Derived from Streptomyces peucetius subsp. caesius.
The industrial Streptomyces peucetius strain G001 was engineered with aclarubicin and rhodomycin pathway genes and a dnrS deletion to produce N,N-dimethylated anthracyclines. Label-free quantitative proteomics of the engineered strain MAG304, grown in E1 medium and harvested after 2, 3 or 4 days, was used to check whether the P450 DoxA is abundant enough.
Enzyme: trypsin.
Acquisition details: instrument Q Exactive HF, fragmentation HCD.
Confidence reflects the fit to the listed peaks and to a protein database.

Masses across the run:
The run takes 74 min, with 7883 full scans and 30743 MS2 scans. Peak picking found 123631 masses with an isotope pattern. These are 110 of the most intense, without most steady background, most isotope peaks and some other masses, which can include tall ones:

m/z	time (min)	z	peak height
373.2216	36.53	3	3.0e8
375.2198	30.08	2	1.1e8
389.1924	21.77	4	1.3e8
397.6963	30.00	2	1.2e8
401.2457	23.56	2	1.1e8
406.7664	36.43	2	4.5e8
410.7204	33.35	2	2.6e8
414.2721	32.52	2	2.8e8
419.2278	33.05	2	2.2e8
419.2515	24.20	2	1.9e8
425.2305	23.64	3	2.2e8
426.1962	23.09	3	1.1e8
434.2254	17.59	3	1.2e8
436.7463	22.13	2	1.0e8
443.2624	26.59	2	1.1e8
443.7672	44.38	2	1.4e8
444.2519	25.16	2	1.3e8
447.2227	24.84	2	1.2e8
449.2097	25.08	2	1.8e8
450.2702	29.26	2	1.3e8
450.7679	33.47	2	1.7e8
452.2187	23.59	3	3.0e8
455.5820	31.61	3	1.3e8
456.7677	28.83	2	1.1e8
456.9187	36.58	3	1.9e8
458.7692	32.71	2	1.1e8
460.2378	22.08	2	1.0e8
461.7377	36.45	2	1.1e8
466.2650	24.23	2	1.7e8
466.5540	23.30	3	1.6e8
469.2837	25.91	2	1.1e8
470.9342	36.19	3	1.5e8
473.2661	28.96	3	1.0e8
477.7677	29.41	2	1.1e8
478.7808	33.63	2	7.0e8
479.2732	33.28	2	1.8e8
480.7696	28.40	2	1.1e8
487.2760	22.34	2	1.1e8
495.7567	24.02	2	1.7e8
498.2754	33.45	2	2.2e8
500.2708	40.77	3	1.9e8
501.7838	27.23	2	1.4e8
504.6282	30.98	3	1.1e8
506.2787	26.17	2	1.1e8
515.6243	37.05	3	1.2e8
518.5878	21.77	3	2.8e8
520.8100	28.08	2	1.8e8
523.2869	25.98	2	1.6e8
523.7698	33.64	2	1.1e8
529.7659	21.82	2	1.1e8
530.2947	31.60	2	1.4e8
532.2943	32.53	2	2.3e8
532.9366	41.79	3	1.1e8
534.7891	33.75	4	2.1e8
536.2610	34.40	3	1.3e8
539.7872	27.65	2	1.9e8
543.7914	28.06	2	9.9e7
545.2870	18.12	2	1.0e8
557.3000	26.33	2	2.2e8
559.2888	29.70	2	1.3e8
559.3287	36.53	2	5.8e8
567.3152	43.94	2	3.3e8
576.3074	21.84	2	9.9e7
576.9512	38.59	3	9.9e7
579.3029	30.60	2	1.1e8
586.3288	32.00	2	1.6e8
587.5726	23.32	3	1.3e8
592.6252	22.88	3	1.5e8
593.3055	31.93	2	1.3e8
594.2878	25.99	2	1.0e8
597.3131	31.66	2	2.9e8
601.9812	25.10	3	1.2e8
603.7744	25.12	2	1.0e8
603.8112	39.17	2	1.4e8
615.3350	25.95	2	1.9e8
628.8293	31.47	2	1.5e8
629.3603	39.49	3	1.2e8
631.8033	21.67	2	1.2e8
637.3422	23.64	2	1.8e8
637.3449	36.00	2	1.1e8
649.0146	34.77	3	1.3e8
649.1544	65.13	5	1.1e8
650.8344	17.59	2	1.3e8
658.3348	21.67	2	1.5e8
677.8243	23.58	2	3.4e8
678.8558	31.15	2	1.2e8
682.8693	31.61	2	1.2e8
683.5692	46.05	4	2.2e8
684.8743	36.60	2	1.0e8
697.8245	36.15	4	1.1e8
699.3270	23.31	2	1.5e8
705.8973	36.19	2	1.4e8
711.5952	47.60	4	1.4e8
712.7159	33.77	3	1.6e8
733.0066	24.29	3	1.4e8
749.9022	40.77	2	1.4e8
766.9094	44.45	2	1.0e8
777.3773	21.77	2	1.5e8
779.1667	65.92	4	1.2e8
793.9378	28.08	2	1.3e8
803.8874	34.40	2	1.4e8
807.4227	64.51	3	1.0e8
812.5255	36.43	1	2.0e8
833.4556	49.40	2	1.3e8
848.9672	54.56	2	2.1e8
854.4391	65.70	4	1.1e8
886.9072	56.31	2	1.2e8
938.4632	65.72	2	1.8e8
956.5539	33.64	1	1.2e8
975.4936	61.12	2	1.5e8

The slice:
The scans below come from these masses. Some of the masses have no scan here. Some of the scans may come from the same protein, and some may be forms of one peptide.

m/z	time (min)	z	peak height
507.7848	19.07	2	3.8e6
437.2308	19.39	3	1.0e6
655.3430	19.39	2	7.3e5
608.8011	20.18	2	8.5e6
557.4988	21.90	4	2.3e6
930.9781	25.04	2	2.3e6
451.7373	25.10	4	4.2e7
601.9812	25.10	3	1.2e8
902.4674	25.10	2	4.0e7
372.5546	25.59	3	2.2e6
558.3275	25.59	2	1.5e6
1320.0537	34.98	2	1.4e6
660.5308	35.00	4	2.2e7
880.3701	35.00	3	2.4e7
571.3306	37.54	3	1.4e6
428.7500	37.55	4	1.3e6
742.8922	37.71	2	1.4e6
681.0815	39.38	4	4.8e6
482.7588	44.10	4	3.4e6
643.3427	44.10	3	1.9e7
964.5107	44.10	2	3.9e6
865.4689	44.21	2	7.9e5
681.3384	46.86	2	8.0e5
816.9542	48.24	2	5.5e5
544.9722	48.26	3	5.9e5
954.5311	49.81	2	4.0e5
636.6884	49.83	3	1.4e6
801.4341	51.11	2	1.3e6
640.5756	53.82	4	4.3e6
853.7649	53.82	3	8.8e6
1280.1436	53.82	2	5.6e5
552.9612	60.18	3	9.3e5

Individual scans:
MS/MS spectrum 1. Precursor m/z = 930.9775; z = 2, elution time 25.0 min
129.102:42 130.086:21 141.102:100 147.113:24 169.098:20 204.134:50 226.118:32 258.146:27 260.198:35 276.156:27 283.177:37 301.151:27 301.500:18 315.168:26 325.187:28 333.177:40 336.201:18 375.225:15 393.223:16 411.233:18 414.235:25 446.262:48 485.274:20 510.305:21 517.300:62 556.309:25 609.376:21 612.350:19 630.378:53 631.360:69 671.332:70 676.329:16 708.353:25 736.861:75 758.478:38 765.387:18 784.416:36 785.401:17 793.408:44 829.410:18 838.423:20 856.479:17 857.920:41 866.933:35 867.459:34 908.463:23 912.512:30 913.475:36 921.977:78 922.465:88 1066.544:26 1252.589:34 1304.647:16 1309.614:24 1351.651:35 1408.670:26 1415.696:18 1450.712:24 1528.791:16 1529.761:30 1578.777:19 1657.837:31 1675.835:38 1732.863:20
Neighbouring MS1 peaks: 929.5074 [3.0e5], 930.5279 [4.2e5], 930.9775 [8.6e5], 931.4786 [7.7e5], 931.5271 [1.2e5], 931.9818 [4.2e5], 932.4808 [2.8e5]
Top candidate: [Carbamidomethyl]-KPQVVGERDEYNIEK, uncertain, 50%; alternatively K[Carbamidomethyl]PQVVGERDEYNIEK, outside chance, 25%
Ion assignments for the first candidate:
y1-H2O+ 129.102
y1-NH3+ 130.086
y1+ 147.113
internal PQ 226.118
y2-H2O+ 258.146
y2+ 276.156
b2+ 283.177
internal PQV 325.187
b3-H2O+ 393.223
b3+ 411.233
y4-H2O+ 485.274
b4+ 510.305
b5+ 609.376
b11-NH3++ 671.332
y11++ 676.329
b12++ 736.861
b13++ 793.408
y14-H2O++ 829.410
y14++ 838.423
b14++ 857.920
precursor-H2O++ 921.977
precursor-NH3++ 922.465
y10+ 1252.589
y11+ 1351.651
y12+ 1450.712
y13+ 1578.777
y14-H2O+ 1657.837
y14+ 1675.835

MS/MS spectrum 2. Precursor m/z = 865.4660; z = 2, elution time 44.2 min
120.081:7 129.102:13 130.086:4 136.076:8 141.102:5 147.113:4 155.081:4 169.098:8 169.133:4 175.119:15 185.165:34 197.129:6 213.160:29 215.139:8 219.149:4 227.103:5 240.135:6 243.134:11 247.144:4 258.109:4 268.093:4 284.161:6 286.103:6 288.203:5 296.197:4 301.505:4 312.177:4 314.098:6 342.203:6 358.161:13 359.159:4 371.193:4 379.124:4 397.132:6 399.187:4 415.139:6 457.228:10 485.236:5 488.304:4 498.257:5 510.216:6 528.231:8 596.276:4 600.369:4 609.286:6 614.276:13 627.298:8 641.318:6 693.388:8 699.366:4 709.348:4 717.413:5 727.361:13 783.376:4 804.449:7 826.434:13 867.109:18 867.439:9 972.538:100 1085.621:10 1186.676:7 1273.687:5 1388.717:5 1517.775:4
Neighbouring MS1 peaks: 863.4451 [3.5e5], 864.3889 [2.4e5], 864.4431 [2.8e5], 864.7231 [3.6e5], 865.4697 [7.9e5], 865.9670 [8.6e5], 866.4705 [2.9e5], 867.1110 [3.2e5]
Top candidate: VLEDSTLPASTQELVK, secure, 99%
Ion assignments:
y1-H2O+ 129.102
y1-NH3+ 130.086
internal PA-CO 141.102
y1+ 147.113
internal PA 169.098
a2+ 185.165
internal TL-H2O 197.129
b2+ 213.160
internal TL 215.139
internal LE 243.134
internal QE 258.109
b3+ 342.203
internal LED 358.161
internal TQE 359.159
internal QEL 371.193
b4+ 457.228
internal PASTQ 485.236
y4+ 488.304
internal PASTQE 614.276
b6-H2O+ 627.298
y6+ 717.413
y7+ 804.449
y9+ 972.538
y10+ 1085.621
y11+ 1186.676
y12+ 1273.687
y13+ 1388.717
y14+ 1517.775

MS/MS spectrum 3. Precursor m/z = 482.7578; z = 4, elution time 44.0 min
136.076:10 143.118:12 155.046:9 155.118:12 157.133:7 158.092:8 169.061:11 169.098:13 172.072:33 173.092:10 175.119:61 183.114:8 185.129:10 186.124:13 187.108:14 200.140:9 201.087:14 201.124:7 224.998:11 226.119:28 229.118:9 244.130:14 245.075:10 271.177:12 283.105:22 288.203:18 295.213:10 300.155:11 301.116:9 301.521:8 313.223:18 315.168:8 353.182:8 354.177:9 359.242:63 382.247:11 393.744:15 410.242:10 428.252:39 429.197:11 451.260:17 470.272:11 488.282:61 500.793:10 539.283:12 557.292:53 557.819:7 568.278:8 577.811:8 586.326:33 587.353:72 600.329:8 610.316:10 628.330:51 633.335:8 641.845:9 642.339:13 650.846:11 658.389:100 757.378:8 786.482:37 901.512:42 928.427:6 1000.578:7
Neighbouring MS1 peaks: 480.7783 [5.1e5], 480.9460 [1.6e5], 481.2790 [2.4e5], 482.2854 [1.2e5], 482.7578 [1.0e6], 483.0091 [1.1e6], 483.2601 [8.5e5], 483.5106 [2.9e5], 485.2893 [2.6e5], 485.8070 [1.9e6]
Top candidate: KALDEAEGNVDKAVEALR, secure, 99%
Ion assignments:
internal AL-CO 157.133
y1-NH3+ 158.092
internal GN 172.072
internal EA-CO 173.092
y1+ 175.119
b2-NH3+ 183.114
internal AL 185.129
b2+ 200.140
internal EA 201.087
internal LD-CO 201.124
internal LD 229.118
internal DK 244.130
internal DE 245.075
y2-NH3+ 271.177
internal EGN-H2O 283.105
y2+ 288.203
b3-H2O+ 295.213
internal ALD 300.155
internal EGN 301.116
b3+ 313.223
internal DKA 315.168
y3+ 359.242
y7++ 393.744
b4-H2O+ 410.242
b4+ 428.252
internal ALDE 429.197
y8++ 451.260
y4-H2O+ 470.272
y4+ 488.282
y9++ 500.793
b5-H2O+ 539.283
b5+ 557.292
y10++ 557.819
y11-NH3++ 577.811
y11++ 586.326
y5+ 587.353
b6-H2O+ 610.316
b6+ 628.330
y12-H2O++ 641.845
y12-NH3++ 642.339
y12++ 650.846
y6+ 658.389
b7+ 757.378
y7+ 786.482
y8+ 901.512
b9+ 928.427
y9+ 1000.578

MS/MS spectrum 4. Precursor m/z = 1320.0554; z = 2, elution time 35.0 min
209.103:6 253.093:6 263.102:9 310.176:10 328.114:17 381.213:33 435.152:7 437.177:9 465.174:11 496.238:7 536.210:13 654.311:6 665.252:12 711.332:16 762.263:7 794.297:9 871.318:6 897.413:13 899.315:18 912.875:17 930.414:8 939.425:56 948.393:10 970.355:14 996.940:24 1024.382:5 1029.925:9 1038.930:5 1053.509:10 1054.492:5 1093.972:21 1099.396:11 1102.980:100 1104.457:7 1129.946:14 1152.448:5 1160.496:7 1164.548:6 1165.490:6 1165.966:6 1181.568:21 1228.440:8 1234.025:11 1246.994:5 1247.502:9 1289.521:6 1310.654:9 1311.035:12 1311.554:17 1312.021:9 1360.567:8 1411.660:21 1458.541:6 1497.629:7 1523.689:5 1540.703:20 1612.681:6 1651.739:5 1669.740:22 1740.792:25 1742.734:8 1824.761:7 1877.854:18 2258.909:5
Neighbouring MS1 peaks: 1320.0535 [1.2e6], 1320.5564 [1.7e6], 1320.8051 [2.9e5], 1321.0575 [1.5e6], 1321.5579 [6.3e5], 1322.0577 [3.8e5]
Top candidate: GDFDPDDHAEETEQRWGGTDAYK, secure, 99%
Ion assignments:
internal HA 209.103
internal DH 253.093
internal DF 263.102
y2+ 310.176
internal DPD 328.114
y3+ 381.213
b4+ 435.152
internal PDDH 465.174
y4+ 496.238
internal PDDHA 536.210
y6+ 654.311
b12++ 665.252
y7+ 711.332
b7+ 762.263
a8+ 871.318
y8+ 897.413
b8+ 899.315
y16-H2O++ 930.414
y16++ 939.425
b9+ 970.355
y17++ 996.940
y9+ 1053.509
y19-H2O++ 1093.972
b10+ 1099.396
y19++ 1102.980
b20++ 1129.946
y20++ 1160.496
y10-NH3+ 1164.548
y10+ 1181.568
b11+ 1228.440
y21++ 1234.025
b22++ 1246.994
b22++ 13C 1247.502
precursor-H2O++ 1311.035
precursor-NH3++ 1311.554
y12+ 1411.660
b13+ 1458.541
y13-NH3+ 1523.689
y13+ 1540.703
y14-H2O+ 1651.739
y14+ 1669.740
y15+ 1740.792
y16+ 1877.854
b20+ 2258.909

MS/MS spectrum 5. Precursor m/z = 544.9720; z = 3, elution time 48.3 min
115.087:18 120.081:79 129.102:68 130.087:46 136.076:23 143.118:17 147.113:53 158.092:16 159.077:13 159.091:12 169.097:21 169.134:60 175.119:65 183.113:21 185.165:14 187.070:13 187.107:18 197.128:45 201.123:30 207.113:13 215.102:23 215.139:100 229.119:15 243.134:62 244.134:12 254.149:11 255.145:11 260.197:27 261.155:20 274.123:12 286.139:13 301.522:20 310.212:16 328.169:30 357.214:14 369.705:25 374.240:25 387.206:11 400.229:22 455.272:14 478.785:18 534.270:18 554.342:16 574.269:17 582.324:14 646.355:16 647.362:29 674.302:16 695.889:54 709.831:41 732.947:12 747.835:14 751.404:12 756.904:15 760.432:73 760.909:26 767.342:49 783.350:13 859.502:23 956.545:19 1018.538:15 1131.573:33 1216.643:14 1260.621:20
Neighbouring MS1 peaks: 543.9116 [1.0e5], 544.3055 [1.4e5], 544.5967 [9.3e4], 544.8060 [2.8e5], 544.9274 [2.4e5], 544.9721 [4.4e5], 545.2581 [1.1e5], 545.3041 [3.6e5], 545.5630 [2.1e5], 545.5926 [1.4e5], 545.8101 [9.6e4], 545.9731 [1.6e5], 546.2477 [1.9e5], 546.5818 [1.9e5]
Top candidate: IEVEGDRIVTFNLK, probable, 90%
Ion assignments:
imm. F 120.081
y1-H2O+ 129.102
y1-NH3+ 130.087
y1+ 147.113
a2+ 215.139
b2+ 243.134
y2+ 260.197
y4++ 261.155
internal VEG 286.139
y3-NH3+ 357.214
y3+ 374.240
y11++ 646.355
y12++ 695.889
y13-H2O++ 751.404

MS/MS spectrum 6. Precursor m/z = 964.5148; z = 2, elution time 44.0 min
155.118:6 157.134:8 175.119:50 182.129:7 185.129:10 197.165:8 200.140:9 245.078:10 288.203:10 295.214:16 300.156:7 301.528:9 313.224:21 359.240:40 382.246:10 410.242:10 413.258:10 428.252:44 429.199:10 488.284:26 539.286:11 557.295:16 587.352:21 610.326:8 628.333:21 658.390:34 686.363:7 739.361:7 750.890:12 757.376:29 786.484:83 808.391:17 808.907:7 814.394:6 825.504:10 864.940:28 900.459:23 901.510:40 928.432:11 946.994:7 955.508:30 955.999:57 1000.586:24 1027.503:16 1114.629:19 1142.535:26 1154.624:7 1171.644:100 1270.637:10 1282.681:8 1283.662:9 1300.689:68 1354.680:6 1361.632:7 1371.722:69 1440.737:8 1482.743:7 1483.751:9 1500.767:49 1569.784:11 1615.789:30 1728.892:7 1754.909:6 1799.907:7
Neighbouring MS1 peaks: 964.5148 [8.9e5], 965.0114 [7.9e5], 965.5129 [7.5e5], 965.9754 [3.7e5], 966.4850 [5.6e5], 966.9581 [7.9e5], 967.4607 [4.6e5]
Same neutral mass as scan 3, in a different charge state and at about the same time. Recurring here: that scan's y2+, y3+, y4+, y5+, y6+, y7+, y8+ and y9+.
Top candidate: KALDEAEGNVDKAVEALR, secure, 99%
Ion assignments:
internal AL-CO 157.134
y1+ 175.119
b2-H2O+ 182.129
internal AL 185.129
b2+ 200.140
internal DE 245.078
y2+ 288.203
b3-H2O+ 295.214
internal ALD 300.156
b3+ 313.224
y3+ 359.240
b4-H2O+ 410.242
b4+ 428.252
internal ALDE 429.199
y4+ 488.284
b5-H2O+ 539.286
b5+ 557.295
y5+ 587.352
b6-H2O+ 610.326
b6+ 628.333
y6+ 658.390
y13++ 686.363
b7-H2O+ 739.361
y14++ 750.890
b7+ 757.376
y7+ 786.484
y15++ 808.391
b8+ 814.394
y16++ 864.940
y17++ 900.459
y8+ 901.510
b9+ 928.432
precursor-H2O++ 955.508
precursor-NH3++ 955.999
y9+ 1000.586
b10+ 1027.503
y10+ 1114.629
b11+ 1142.535
y11-NH3+ 1154.624
y11+ 1171.644
b12+ 1270.637
y12-H2O+ 1282.681
y12-NH3+ 1283.662
y12+ 1300.689
y13-NH3+ 1354.680
y13+ 1371.722
b14+ 1440.737
y14-H2O+ 1482.743
y14-NH3+ 1483.751
y14+ 1500.767
b15+ 1569.784
y15+ 1615.789
y16+ 1728.892
y17+ 1799.907

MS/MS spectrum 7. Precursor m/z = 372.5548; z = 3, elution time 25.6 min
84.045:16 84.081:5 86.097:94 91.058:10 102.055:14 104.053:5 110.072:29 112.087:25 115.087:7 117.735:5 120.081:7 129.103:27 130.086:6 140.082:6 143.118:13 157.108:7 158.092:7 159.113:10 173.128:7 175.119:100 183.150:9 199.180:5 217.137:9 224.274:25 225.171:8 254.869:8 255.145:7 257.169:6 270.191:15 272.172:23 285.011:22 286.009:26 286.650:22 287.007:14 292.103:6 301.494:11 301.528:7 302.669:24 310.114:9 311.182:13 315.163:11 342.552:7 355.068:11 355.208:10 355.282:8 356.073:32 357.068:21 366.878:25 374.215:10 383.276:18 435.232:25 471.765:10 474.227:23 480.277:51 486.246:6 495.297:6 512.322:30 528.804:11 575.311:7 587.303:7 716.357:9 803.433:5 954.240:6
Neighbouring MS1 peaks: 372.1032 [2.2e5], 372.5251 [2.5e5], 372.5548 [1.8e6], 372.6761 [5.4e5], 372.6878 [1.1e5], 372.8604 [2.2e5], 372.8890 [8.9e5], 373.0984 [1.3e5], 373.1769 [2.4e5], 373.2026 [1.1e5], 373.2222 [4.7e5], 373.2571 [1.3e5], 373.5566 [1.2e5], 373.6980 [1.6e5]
Top candidate: RLIELC[Carbamidomethyl]RR, secure, 98%
Ion assignments:
imm. E-H2O 84.045
imm. L/I 86.097
imm. E 102.055
imm. R-NH3 112.087
y1-H2O+ 157.108
y1-NH3+ 158.092
y1+ 175.119
b2+ 270.191
y4++ 302.669
a3+ 355.282
precursor-NH3+++ 366.878
b3+ 383.276
y7-NH3++ 471.765
y3-NH3+ 474.227
y7++ 480.277
b4-NH3+ 495.297
b4+ 512.322
y4-NH3+ 587.303
y5-NH3+ 716.357

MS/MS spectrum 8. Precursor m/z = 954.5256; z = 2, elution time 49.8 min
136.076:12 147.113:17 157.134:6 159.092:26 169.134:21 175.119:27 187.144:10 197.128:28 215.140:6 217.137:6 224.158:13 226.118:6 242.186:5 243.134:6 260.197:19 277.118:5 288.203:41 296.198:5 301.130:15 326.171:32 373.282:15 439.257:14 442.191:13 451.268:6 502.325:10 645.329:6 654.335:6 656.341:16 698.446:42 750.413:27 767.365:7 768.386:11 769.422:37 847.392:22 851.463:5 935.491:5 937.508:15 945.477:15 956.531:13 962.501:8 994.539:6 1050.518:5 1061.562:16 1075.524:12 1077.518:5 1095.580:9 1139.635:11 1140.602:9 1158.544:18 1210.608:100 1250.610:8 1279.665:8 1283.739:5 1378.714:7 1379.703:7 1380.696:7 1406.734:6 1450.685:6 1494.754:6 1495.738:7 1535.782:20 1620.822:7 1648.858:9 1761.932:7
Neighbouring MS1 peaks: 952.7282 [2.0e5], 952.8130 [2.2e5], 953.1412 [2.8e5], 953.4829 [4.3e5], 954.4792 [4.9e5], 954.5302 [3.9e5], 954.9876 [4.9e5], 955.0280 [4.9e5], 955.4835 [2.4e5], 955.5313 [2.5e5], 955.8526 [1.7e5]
Top candidate: AIERGELPAGTDPVELLK, secure, 99%
Ion assignments:
y1+ 147.113
a2+ 157.134
internal PV-CO 169.134
internal PV 197.128
internal IE-CO 215.140
internal PAG 226.118
y2-H2O+ 242.186
internal IE 243.134
y2+ 260.197
internal PVE 326.171
y3+ 373.282
internal PVEL 439.257
internal PAGTD 442.191
y4+ 502.325
b13-H2O++ 645.329
b13++ 654.335
b6+ 656.341
y6+ 698.446
b15++ 768.386
b7+ 769.422
b9+ 937.508
b10+ 994.539
b11+ 1095.580
y11+ 1139.635
b12+ 1210.608
b14+ 1406.734
b15+ 1535.782
b16+ 1648.858
b17+ 1761.932

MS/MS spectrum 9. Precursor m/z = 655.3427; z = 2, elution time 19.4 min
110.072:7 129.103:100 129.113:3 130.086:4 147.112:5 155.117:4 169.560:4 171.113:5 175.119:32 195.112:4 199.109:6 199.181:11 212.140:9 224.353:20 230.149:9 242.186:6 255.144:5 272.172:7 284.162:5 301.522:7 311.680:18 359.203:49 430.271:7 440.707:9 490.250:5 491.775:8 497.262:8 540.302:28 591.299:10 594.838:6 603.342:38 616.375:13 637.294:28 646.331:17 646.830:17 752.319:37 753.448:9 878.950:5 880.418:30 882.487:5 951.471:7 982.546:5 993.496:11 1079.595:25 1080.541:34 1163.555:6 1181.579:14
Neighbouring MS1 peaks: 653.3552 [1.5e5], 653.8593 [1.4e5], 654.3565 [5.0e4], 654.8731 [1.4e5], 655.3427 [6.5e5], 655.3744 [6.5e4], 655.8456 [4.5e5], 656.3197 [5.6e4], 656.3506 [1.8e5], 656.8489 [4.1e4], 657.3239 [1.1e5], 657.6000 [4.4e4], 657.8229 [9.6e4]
Top candidate: KTSLKDYDSPR, secure, 99%
Ion assignments:
imm. R 129.113
y1+ 175.119
b2-H2O+ 212.140
b2+ 230.149
internal LK 242.186
y2-NH3+ 255.144
y2+ 272.172
y3+ 359.203
b4+ 430.271
y7++ 440.707
y8++ 497.262
y10++ 591.299
y5+ 637.294
precursor-H2O++ 646.331
precursor-NH3++ 646.830
y6+ 752.319
y7+ 880.418
b8+ 951.471
y8+ 993.496
y9+ 1080.541
y10-H2O+ 1163.555
y10+ 1181.579

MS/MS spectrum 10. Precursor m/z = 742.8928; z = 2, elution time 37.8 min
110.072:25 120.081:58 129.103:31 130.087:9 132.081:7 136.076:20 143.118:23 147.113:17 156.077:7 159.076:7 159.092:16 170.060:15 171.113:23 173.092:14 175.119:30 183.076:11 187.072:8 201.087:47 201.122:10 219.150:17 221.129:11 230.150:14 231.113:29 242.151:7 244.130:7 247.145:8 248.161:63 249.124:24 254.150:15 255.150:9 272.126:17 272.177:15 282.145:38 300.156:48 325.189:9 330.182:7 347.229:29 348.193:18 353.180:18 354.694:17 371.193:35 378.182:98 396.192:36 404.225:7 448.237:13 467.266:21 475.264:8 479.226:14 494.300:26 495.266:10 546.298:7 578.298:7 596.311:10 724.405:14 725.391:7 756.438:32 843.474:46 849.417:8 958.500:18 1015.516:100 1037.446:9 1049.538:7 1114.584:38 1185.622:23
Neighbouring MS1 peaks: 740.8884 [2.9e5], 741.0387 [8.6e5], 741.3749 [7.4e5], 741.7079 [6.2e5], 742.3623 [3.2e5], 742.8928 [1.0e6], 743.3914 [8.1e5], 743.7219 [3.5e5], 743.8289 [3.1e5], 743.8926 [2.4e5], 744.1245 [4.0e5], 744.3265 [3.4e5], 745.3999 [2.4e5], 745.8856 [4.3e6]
Top candidate: EAVAVGDSPLAAAGTR, secure, 99%
Ion assignments:
a2+ 173.092
y1+ 175.119
b2-H2O+ 183.076
b2+ 201.087
internal AVA 242.151
internal VGD 272.126
b3-H2O+ 282.145
b3+ 300.156
b4-H2O+ 353.180
b4+ 371.193
y4+ 404.225
y5+ 475.264
y6+ 546.298
y8+ 756.438
y9+ 843.474
y10+ 958.500
y11+ 1015.516
y12+ 1114.584
y13+ 1185.622

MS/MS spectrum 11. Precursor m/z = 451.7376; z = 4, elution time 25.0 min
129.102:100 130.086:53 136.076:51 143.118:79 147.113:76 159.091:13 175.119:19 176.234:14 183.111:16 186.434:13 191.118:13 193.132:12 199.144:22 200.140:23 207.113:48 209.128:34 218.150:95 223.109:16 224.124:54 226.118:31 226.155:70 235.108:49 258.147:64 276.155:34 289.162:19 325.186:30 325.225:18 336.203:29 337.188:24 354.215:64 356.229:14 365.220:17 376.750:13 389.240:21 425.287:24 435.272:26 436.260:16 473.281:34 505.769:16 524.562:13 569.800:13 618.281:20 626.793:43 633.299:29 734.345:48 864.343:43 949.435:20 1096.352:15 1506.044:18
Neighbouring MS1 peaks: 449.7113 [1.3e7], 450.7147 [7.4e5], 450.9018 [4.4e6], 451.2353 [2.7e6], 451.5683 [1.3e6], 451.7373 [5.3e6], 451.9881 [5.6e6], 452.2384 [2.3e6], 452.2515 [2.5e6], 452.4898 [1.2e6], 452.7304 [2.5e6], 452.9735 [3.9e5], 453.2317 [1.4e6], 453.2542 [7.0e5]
Top candidate: KPQVVGERDEYNIEK, secure, 99%
Ion assignments:
y1-H2O+ 129.102
y1-NH3+ 130.086
imm. Y 136.076
y1+ 147.113
b2-NH3+ 209.128
b2+ 226.155
y2-H2O+ 258.147
y2+ 276.155
internal PQV 325.186
b3-H2O+ 336.203
b9+++ 337.188
b3+ 354.215
y3+ 389.240
b4-H2O+ 435.272
b4-NH3+ 436.260
b10++ 569.800
y10-NH3++ 618.281
y10++ 626.793

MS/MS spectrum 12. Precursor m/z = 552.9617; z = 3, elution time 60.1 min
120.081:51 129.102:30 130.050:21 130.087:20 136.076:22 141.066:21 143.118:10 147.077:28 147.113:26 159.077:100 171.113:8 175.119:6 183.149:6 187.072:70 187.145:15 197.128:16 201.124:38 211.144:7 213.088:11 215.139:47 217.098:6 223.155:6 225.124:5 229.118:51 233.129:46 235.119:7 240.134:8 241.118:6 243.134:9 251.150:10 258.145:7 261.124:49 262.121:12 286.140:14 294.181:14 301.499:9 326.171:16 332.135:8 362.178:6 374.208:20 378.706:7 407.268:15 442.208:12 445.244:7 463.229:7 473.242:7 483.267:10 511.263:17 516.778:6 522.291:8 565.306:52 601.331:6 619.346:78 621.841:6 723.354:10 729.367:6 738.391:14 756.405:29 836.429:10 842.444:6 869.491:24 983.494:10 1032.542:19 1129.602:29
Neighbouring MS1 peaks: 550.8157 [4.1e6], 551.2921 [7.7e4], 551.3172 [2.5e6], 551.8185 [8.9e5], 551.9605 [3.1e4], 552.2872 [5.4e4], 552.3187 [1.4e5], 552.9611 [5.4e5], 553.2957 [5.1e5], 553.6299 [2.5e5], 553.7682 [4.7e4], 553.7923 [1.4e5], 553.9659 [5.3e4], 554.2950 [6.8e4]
Top candidate: DAVELPYLHPDLFK, secure, 99%
Ion assignments:
imm. F 120.081
y1-H2O+ 129.102
y1-NH3+ 130.087
imm. Y 136.076
internal AV-CO 143.118
y1+ 147.113
a2+ 159.077
internal AV 171.113
internal LP-CO 183.149
b2+ 187.072
internal VE-CO 201.124
internal LP 211.144
internal PD 213.088
internal EL-CO 215.139
internal LH-CO 223.155
internal EL-H2O 225.124
internal VE 229.118
internal PY-CO 233.129
internal HP 235.119
internal EL 243.134
internal LH 251.150
a3+ 258.145
internal PY 261.124
b3+ 286.140
y2+ 294.181
internal PDL 326.171
internal LPY 374.208
y6++ 378.706
y3+ 407.268
internal LHPD 463.229
internal PDLF 473.242
internal PYLH 511.263
y8++ 516.778
y4+ 522.291
y9++ 565.306
y5-H2O+ 601.331
y5+ 619.346
y10++ 621.841
y6-H2O+ 738.391
y6+ 756.405
y7+ 869.491
y8+ 1032.542
y9+ 1129.602

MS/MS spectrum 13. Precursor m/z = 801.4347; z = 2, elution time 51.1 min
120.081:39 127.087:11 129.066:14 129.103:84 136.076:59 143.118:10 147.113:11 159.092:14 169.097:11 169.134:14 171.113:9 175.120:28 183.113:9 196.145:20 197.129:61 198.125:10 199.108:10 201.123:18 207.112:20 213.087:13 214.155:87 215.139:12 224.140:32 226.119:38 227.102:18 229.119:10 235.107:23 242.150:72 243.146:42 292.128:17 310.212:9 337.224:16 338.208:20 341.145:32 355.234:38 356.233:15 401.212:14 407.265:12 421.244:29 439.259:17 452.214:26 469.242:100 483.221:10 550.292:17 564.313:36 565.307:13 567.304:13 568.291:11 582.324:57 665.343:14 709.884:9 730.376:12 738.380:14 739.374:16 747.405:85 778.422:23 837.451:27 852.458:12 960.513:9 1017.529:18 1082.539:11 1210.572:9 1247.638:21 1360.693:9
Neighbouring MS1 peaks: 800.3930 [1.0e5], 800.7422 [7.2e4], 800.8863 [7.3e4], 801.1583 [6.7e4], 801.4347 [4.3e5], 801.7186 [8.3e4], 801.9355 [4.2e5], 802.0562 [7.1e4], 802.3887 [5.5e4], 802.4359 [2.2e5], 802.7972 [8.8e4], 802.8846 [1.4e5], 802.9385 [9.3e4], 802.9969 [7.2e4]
Top candidate: QLITEGGGVPENKLF, probable, 90%
Ion assignments:
imm. F 120.081
a2+ 214.155
b2-H2O+ 224.140
b2+ 242.150
b3-H2O+ 337.224
b3-NH3+ 338.208
internal PEN 341.145
b3+ 355.234
y3+ 407.265
b4-NH3+ 439.259
internal PENK 469.242
b5-NH3+ 568.291
internal PENKL 582.324
b14-H2O++ 709.884
y6-NH3+ 730.376
b8-H2O+ 738.380
b8-NH3+ 739.374
y6+ 747.405
b9-H2O+ 837.451
y9+ 960.513
y10+ 1017.529
y12+ 1247.638
y13+ 1360.693

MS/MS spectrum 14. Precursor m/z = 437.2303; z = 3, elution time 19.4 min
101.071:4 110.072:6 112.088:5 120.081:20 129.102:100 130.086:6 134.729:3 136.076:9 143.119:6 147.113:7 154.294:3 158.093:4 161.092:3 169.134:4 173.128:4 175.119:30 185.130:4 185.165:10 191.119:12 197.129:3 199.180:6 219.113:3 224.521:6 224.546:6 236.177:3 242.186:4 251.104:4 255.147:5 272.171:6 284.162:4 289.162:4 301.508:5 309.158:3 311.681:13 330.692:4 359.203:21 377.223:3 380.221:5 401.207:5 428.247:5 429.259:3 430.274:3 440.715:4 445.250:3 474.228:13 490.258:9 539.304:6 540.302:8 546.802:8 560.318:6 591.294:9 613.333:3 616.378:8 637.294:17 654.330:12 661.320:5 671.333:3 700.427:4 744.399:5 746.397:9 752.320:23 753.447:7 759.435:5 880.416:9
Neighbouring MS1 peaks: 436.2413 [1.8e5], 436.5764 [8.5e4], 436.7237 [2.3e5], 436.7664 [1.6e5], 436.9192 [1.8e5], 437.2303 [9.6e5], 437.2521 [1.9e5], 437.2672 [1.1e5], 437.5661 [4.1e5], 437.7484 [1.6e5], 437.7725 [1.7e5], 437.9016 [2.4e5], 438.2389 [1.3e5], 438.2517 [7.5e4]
The same neutral mass as scan 9, at another charge and at about the same time. Recurring here: scan 9's y1+, y2+, y3+, y5+, y6+, y7+, y7++ and y10++.
Top candidate: KTSLKDYDSPR, secure, 99%
Ion assignments:
imm. R-NH3 112.088
imm. Y 136.076
y1-NH3+ 158.093
y1+ 175.119
y2-NH3+ 255.147
y2+ 272.171
y3+ 359.203
y7++ 440.715
y4+ 474.228
y10++ 591.294
y5+ 637.294
y6+ 752.320
y7+ 880.416

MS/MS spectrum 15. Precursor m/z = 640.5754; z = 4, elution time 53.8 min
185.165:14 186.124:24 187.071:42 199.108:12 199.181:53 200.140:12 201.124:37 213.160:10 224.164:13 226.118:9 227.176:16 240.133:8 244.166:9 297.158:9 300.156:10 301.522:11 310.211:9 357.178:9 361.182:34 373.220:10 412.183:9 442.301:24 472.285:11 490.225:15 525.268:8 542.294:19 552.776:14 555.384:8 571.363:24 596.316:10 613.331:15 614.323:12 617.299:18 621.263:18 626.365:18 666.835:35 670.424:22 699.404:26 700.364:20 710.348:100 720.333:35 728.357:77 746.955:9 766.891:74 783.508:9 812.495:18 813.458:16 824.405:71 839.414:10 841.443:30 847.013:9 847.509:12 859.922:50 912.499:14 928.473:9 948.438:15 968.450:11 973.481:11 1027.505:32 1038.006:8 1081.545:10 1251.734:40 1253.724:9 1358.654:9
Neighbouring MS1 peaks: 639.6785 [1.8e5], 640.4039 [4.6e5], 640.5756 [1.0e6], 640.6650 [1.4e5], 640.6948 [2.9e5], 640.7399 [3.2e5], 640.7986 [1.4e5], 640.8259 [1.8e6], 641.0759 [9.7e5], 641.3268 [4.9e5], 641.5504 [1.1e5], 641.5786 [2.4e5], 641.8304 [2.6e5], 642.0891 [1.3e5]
Top candidate: DALGKENIADLSVERLDVMEADR, secure, 99%
Ion assignments:
internal GK 186.124
b2+ 187.071
internal LS 201.124
b3+ 300.156
b4+ 357.178
y3+ 361.182
y4+ 490.225
y9++ 552.776
y10++ 617.299
y5+ 621.263
y11++ 666.835
a7+ 700.364
y12++ 710.348
y6+ 720.333
b7+ 728.357
y13++ 766.891
y14++ 824.405
b8+ 841.443
y15++ 859.922
y8+ 948.438
y17++ 973.481
b10+ 1027.505
y18++ 1038.006

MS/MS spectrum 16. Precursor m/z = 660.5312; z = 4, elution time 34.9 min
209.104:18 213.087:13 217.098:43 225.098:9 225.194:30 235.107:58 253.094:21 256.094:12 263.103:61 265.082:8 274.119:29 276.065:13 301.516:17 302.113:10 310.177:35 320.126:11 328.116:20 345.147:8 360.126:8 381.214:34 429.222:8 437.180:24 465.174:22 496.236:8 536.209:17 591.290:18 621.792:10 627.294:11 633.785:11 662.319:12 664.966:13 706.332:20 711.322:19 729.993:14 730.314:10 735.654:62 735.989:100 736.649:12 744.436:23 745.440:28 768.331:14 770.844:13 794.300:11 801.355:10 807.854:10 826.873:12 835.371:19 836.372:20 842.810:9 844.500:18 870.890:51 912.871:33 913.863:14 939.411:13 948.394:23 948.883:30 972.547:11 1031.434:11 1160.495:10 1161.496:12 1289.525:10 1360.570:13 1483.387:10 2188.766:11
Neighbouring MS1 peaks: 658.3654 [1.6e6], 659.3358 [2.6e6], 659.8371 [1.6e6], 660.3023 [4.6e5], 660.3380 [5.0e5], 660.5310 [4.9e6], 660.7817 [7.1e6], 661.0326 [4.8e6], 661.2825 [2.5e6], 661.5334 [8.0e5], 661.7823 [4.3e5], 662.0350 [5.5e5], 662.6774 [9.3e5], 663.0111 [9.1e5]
The same neutral mass as scan 4, at another charge and at about the same time. Shared peaks include that scan's y2+, y3+, y4+, y7+, y16++ and y20++.
Top candidate: GDFDPDDHAEETEQRWGGTDAYK, secure, 99%
Ion assignments:
b3-H2O+ 302.113
y2+ 310.177
b3+ 320.126
internal DPD 328.116
y3+ 381.214
internal PDDH 465.174
y4+ 496.236
internal PDDHA 536.209
y10++ 591.290
y17+++ 664.966
y12++ 706.332
y7+ 711.322
y19+++ 735.654
y19+++ 13C 735.989
y13++ 770.844
y14-NH3++ 826.873
y14++ 835.371
y15++ 870.890
y16++ 939.411
y20++ 1160.495

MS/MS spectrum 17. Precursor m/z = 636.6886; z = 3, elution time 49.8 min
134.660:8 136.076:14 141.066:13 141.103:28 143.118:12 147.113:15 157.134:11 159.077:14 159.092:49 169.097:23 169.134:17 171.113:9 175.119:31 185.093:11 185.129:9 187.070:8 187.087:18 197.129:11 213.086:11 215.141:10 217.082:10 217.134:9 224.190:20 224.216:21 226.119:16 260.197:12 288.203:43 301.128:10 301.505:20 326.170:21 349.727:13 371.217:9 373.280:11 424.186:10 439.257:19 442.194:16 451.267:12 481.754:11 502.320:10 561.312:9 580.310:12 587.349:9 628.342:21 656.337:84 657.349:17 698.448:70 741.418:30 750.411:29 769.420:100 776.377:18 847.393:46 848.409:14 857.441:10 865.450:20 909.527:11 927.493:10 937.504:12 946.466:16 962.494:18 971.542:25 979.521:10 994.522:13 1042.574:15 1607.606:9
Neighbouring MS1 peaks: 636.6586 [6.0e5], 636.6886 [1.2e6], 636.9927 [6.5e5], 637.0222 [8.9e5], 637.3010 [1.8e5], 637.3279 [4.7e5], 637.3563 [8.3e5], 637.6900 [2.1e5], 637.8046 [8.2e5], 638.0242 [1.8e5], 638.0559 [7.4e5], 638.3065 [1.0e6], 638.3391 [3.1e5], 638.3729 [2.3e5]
The same neutral mass as scan 8, at another charge and at about the same time. The peaks in common include scan 8's b7+, b9+, b10+, y1+, y2+, y3+, y4+ and y6+.
Top candidate: AIERGELPAGTDPVELLK, secure, 99%
Ion assignments:
y1+ 147.113
a2+ 157.134
b2+ 185.129
internal PAG 226.119
y2+ 260.197
internal PVE 326.170
y6++ 349.727
y3+ 373.280
internal PVEL 439.257
internal PAGTD 442.194
y4+ 502.320
y11-H2O++ 561.312
a6+ 628.342
b6+ 656.337
y6+ 698.448
b7+ 769.420
b9+ 937.504
y9+ 971.542
b10+ 994.522
y10+ 1042.574

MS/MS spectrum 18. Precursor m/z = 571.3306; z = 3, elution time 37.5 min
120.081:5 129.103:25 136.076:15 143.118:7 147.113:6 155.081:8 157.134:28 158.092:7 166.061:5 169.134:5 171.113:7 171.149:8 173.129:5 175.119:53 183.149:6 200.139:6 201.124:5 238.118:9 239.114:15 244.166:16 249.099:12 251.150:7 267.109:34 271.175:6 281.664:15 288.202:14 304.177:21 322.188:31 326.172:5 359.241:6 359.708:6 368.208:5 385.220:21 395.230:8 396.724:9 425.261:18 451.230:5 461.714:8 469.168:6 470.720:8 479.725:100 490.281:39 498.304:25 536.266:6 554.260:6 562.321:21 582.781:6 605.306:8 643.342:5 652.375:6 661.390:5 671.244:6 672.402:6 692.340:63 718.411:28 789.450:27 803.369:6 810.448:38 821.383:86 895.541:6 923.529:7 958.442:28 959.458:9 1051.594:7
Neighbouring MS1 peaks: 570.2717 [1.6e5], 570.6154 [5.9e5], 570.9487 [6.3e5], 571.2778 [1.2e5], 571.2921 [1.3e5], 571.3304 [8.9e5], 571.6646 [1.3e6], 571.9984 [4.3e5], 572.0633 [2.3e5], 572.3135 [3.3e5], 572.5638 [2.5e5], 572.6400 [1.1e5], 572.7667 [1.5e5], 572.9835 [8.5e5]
Top candidate: RLDIPGTGLAGVHHLR, secure, 99%
Protein: FAD-dependent oxidoreductase (OGH68_11210, A0ABY6I7N7)
Ion assignments:
y1-NH3+ 158.092
y1+ 175.119
y2-NH3+ 271.175
y4++ 281.664
y2+ 288.202
internal DIP 326.172
y6++ 359.708
b7-H2O++ 368.208
b3+ 385.220
y7++ 395.230
b8-H2O++ 396.724
y3+ 425.261
b4+ 498.304
y4+ 562.321
b6+ 652.375
y5+ 661.390
y6+ 718.411
y7+ 789.450
b8+ 810.448
a9+ 895.541
b9+ 923.529
b11+ 1051.594

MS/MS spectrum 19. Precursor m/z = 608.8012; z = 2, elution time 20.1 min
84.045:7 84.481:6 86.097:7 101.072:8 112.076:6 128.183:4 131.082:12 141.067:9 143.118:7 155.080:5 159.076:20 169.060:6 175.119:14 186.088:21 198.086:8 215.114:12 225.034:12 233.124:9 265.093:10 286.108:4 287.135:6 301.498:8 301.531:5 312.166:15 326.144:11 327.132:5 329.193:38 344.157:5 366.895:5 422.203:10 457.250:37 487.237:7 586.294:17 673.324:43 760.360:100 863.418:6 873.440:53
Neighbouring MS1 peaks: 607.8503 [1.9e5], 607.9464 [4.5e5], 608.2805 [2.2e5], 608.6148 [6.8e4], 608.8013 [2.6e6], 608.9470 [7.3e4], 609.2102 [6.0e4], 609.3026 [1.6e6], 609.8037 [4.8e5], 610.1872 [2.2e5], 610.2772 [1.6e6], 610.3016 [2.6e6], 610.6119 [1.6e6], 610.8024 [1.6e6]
Top candidate: GTGQLSSEGAPGR, secure, 99%
Ion assignments:
imm. E-H2O 84.045
imm. L/I 86.097
imm. Q 101.072
a2+ 131.082
b2-H2O+ 141.067
internal PG 155.080
b2+ 159.076
y1+ 175.119
internal GQ 186.088
b3-H2O+ 198.086
y2-NH3+ 215.114
internal TGQ 287.135
y3-NH3+ 312.166
b4-H2O+ 326.144
b4-NH3+ 327.132
y3+ 329.193
b4+ 344.157
y6+ 586.294
y7+ 673.324
y9+ 873.440

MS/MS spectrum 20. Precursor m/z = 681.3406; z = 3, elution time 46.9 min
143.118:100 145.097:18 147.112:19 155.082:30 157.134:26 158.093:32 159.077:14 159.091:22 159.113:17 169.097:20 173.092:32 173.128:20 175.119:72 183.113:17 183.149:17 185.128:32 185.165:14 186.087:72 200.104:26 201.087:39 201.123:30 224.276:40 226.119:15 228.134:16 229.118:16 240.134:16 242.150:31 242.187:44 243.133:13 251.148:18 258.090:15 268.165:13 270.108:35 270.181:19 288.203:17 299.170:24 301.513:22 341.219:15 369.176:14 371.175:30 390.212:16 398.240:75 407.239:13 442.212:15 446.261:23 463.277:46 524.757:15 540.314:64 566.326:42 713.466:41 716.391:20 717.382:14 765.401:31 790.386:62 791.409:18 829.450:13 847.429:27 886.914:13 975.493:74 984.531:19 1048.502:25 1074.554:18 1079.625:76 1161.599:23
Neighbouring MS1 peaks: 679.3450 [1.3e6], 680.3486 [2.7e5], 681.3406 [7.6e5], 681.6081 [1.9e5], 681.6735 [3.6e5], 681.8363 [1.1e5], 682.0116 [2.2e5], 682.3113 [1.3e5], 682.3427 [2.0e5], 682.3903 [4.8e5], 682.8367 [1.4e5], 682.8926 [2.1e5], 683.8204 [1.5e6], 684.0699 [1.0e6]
Top candidate: not identified

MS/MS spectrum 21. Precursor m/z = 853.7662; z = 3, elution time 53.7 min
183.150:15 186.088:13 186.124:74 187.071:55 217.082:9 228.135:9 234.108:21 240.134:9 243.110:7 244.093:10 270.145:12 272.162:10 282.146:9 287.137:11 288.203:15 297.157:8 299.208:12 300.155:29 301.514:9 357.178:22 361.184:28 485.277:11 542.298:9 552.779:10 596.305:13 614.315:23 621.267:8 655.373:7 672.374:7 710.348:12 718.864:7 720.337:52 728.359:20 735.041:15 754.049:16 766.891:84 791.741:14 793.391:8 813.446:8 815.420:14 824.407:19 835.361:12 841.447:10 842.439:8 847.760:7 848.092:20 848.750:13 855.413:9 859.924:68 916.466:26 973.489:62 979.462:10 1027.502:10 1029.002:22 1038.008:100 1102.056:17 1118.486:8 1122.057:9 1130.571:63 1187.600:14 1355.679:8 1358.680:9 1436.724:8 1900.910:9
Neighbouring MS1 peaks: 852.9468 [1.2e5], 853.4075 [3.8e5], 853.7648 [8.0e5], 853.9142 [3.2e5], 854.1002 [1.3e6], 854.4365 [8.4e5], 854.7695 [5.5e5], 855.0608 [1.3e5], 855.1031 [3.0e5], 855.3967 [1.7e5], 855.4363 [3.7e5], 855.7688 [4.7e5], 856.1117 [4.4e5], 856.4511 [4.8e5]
The same neutral mass as scan 15, in a different charge state and at about the same time. Recurring here: scan 15's y6+, y9++, y12++, y13++, y14++, y15++, y17++ and y18++.
Top candidate: DALGKENIADLSVERLDVMEADR, secure, 99%
Ion assignments:
internal GK 186.124
b2+ 187.071
internal NI 228.135
internal EN 244.093
a3+ 272.162
b3-H2O+ 282.146
internal LGK 299.208
b3+ 300.155
b4+ 357.178
y3+ 361.184
b5+ 485.277
y9++ 552.779
b6-H2O+ 596.305
b6+ 614.315
y5+ 621.267
y12++ 710.348
y6+ 720.337
b7+ 728.359
y20+++ 754.049
y13++ 766.891
y21+++ 791.741
a8+ 813.446
y22+++ 815.420
y14++ 824.407
y7+ 835.361
b8+ 841.447
precursor-H2O+++ 847.760
precursor-NH3+++ 848.092
y15++ 859.924
y16++ 916.466
y17++ 973.489
b10+ 1027.502
y18-H2O++ 1029.002
y18++ 1038.008
y19++ 1102.056
y20-NH3++ 1122.057
y20++ 1130.571

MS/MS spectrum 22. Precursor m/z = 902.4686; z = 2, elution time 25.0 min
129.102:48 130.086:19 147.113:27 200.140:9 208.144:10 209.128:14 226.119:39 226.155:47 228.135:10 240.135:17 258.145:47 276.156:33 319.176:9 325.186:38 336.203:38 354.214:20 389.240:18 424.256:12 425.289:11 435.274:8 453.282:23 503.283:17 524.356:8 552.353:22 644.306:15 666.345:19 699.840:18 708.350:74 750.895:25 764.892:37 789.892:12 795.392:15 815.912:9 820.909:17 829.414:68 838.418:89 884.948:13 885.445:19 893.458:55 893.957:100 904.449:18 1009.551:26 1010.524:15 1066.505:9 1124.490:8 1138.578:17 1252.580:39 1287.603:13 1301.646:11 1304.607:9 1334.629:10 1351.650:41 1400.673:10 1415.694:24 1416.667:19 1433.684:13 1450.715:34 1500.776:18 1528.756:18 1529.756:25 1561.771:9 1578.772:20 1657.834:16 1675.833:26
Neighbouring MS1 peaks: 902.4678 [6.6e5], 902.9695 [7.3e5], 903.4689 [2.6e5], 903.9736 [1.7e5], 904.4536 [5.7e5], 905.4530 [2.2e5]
Same neutral mass as scan 11, in a different charge state and at about the same time. The peaks in common include scan 11's b2+, b3+, y1+, y2+ and y3+.
Top candidate: KPQVVGERDEYNIEK, secure, 99%
Ion assignments:
y1-H2O+ 129.102
y1-NH3+ 130.086
y1+ 147.113
internal QV-CO 200.140
b2-H2O+ 208.144
b2-NH3+ 209.128
internal PQ 226.119
b2+ 226.155
internal QV 228.135
y2-H2O+ 258.145
y2+ 276.156
internal PQV 325.186
b3-H2O+ 336.203
b3+ 354.214
y3+ 389.240
internal PQVV 424.256
a4+ 425.289
b4-H2O+ 435.274
b4+ 453.282
y4+ 503.283
a5+ 524.356
b5+ 552.353
y5+ 666.345
b12-NH3++ 699.840
b12++ 708.350
b13++ 764.892
y13++ 789.892
y6+ 795.392
b14++ 829.414
y14++ 838.418
precursor-H2O++ 893.458
precursor-NH3++ 893.957
b9+ 1009.551
b10+ 1138.578
y10+ 1252.580
b11+ 1301.646
y11-NH3+ 1334.629
y11+ 1351.650
b12+ 1415.694
y12-NH3+ 1433.684
y12+ 1450.715
y13+ 1578.772
b14+ 1657.834
y14+ 1675.833

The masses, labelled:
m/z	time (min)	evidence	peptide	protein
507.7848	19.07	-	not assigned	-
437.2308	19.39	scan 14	KTSLKDYDSPR	-
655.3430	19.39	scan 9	KTSLKDYDSPR	-
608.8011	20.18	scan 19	GTGQLSSEGAPGR	-
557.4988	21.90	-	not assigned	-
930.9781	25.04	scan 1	[Carbamidomethyl]-KPQVVGERDEYNIEK (uncertain)	-
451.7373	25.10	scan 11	KPQVVGERDEYNIEK	-
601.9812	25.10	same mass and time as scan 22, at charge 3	KPQVVGERDEYNIEK	-
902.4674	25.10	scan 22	KPQVVGERDEYNIEK	-
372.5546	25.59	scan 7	RLIELC[Carbamidomethyl]RR	-
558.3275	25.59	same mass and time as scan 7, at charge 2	RLIELC[Carbamidomethyl]RR	-
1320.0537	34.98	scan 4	GDFDPDDHAEETEQRWGGTDAYK	-
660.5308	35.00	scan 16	GDFDPDDHAEETEQRWGGTDAYK	-
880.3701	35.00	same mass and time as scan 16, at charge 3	GDFDPDDHAEETEQRWGGTDAYK	-
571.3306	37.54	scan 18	RLDIPGTGLAGVHHLR	FAD-dependent oxidoreductase (A0ABY6I7N7)
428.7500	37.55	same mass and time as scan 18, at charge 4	RLDIPGTGLAGVHHLR	FAD-dependent oxidoreductase (A0ABY6I7N7)
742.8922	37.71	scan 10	EAVAVGDSPLAAAGTR	-
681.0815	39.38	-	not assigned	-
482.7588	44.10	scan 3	KALDEAEGNVDKAVEALR	-
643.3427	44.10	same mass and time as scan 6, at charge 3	KALDEAEGNVDKAVEALR	-
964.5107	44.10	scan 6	KALDEAEGNVDKAVEALR	-
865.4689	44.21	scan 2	VLEDSTLPASTQELVK	-
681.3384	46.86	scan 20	not assigned	-
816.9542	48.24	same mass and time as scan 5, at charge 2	IEVEGDRIVTFNLK	-
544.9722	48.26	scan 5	IEVEGDRIVTFNLK	-
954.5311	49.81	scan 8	AIERGELPAGTDPVELLK	-
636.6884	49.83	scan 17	AIERGELPAGTDPVELLK	-
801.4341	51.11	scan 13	QLITEGGGVPENKLF	-
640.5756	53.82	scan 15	DALGKENIADLSVERLDVMEADR	-
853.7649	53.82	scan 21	DALGKENIADLSVERLDVMEADR	-
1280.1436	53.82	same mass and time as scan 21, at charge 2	DALGKENIADLSVERLDVMEADR	-
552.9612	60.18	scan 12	DAVELPYLHPDLFK	-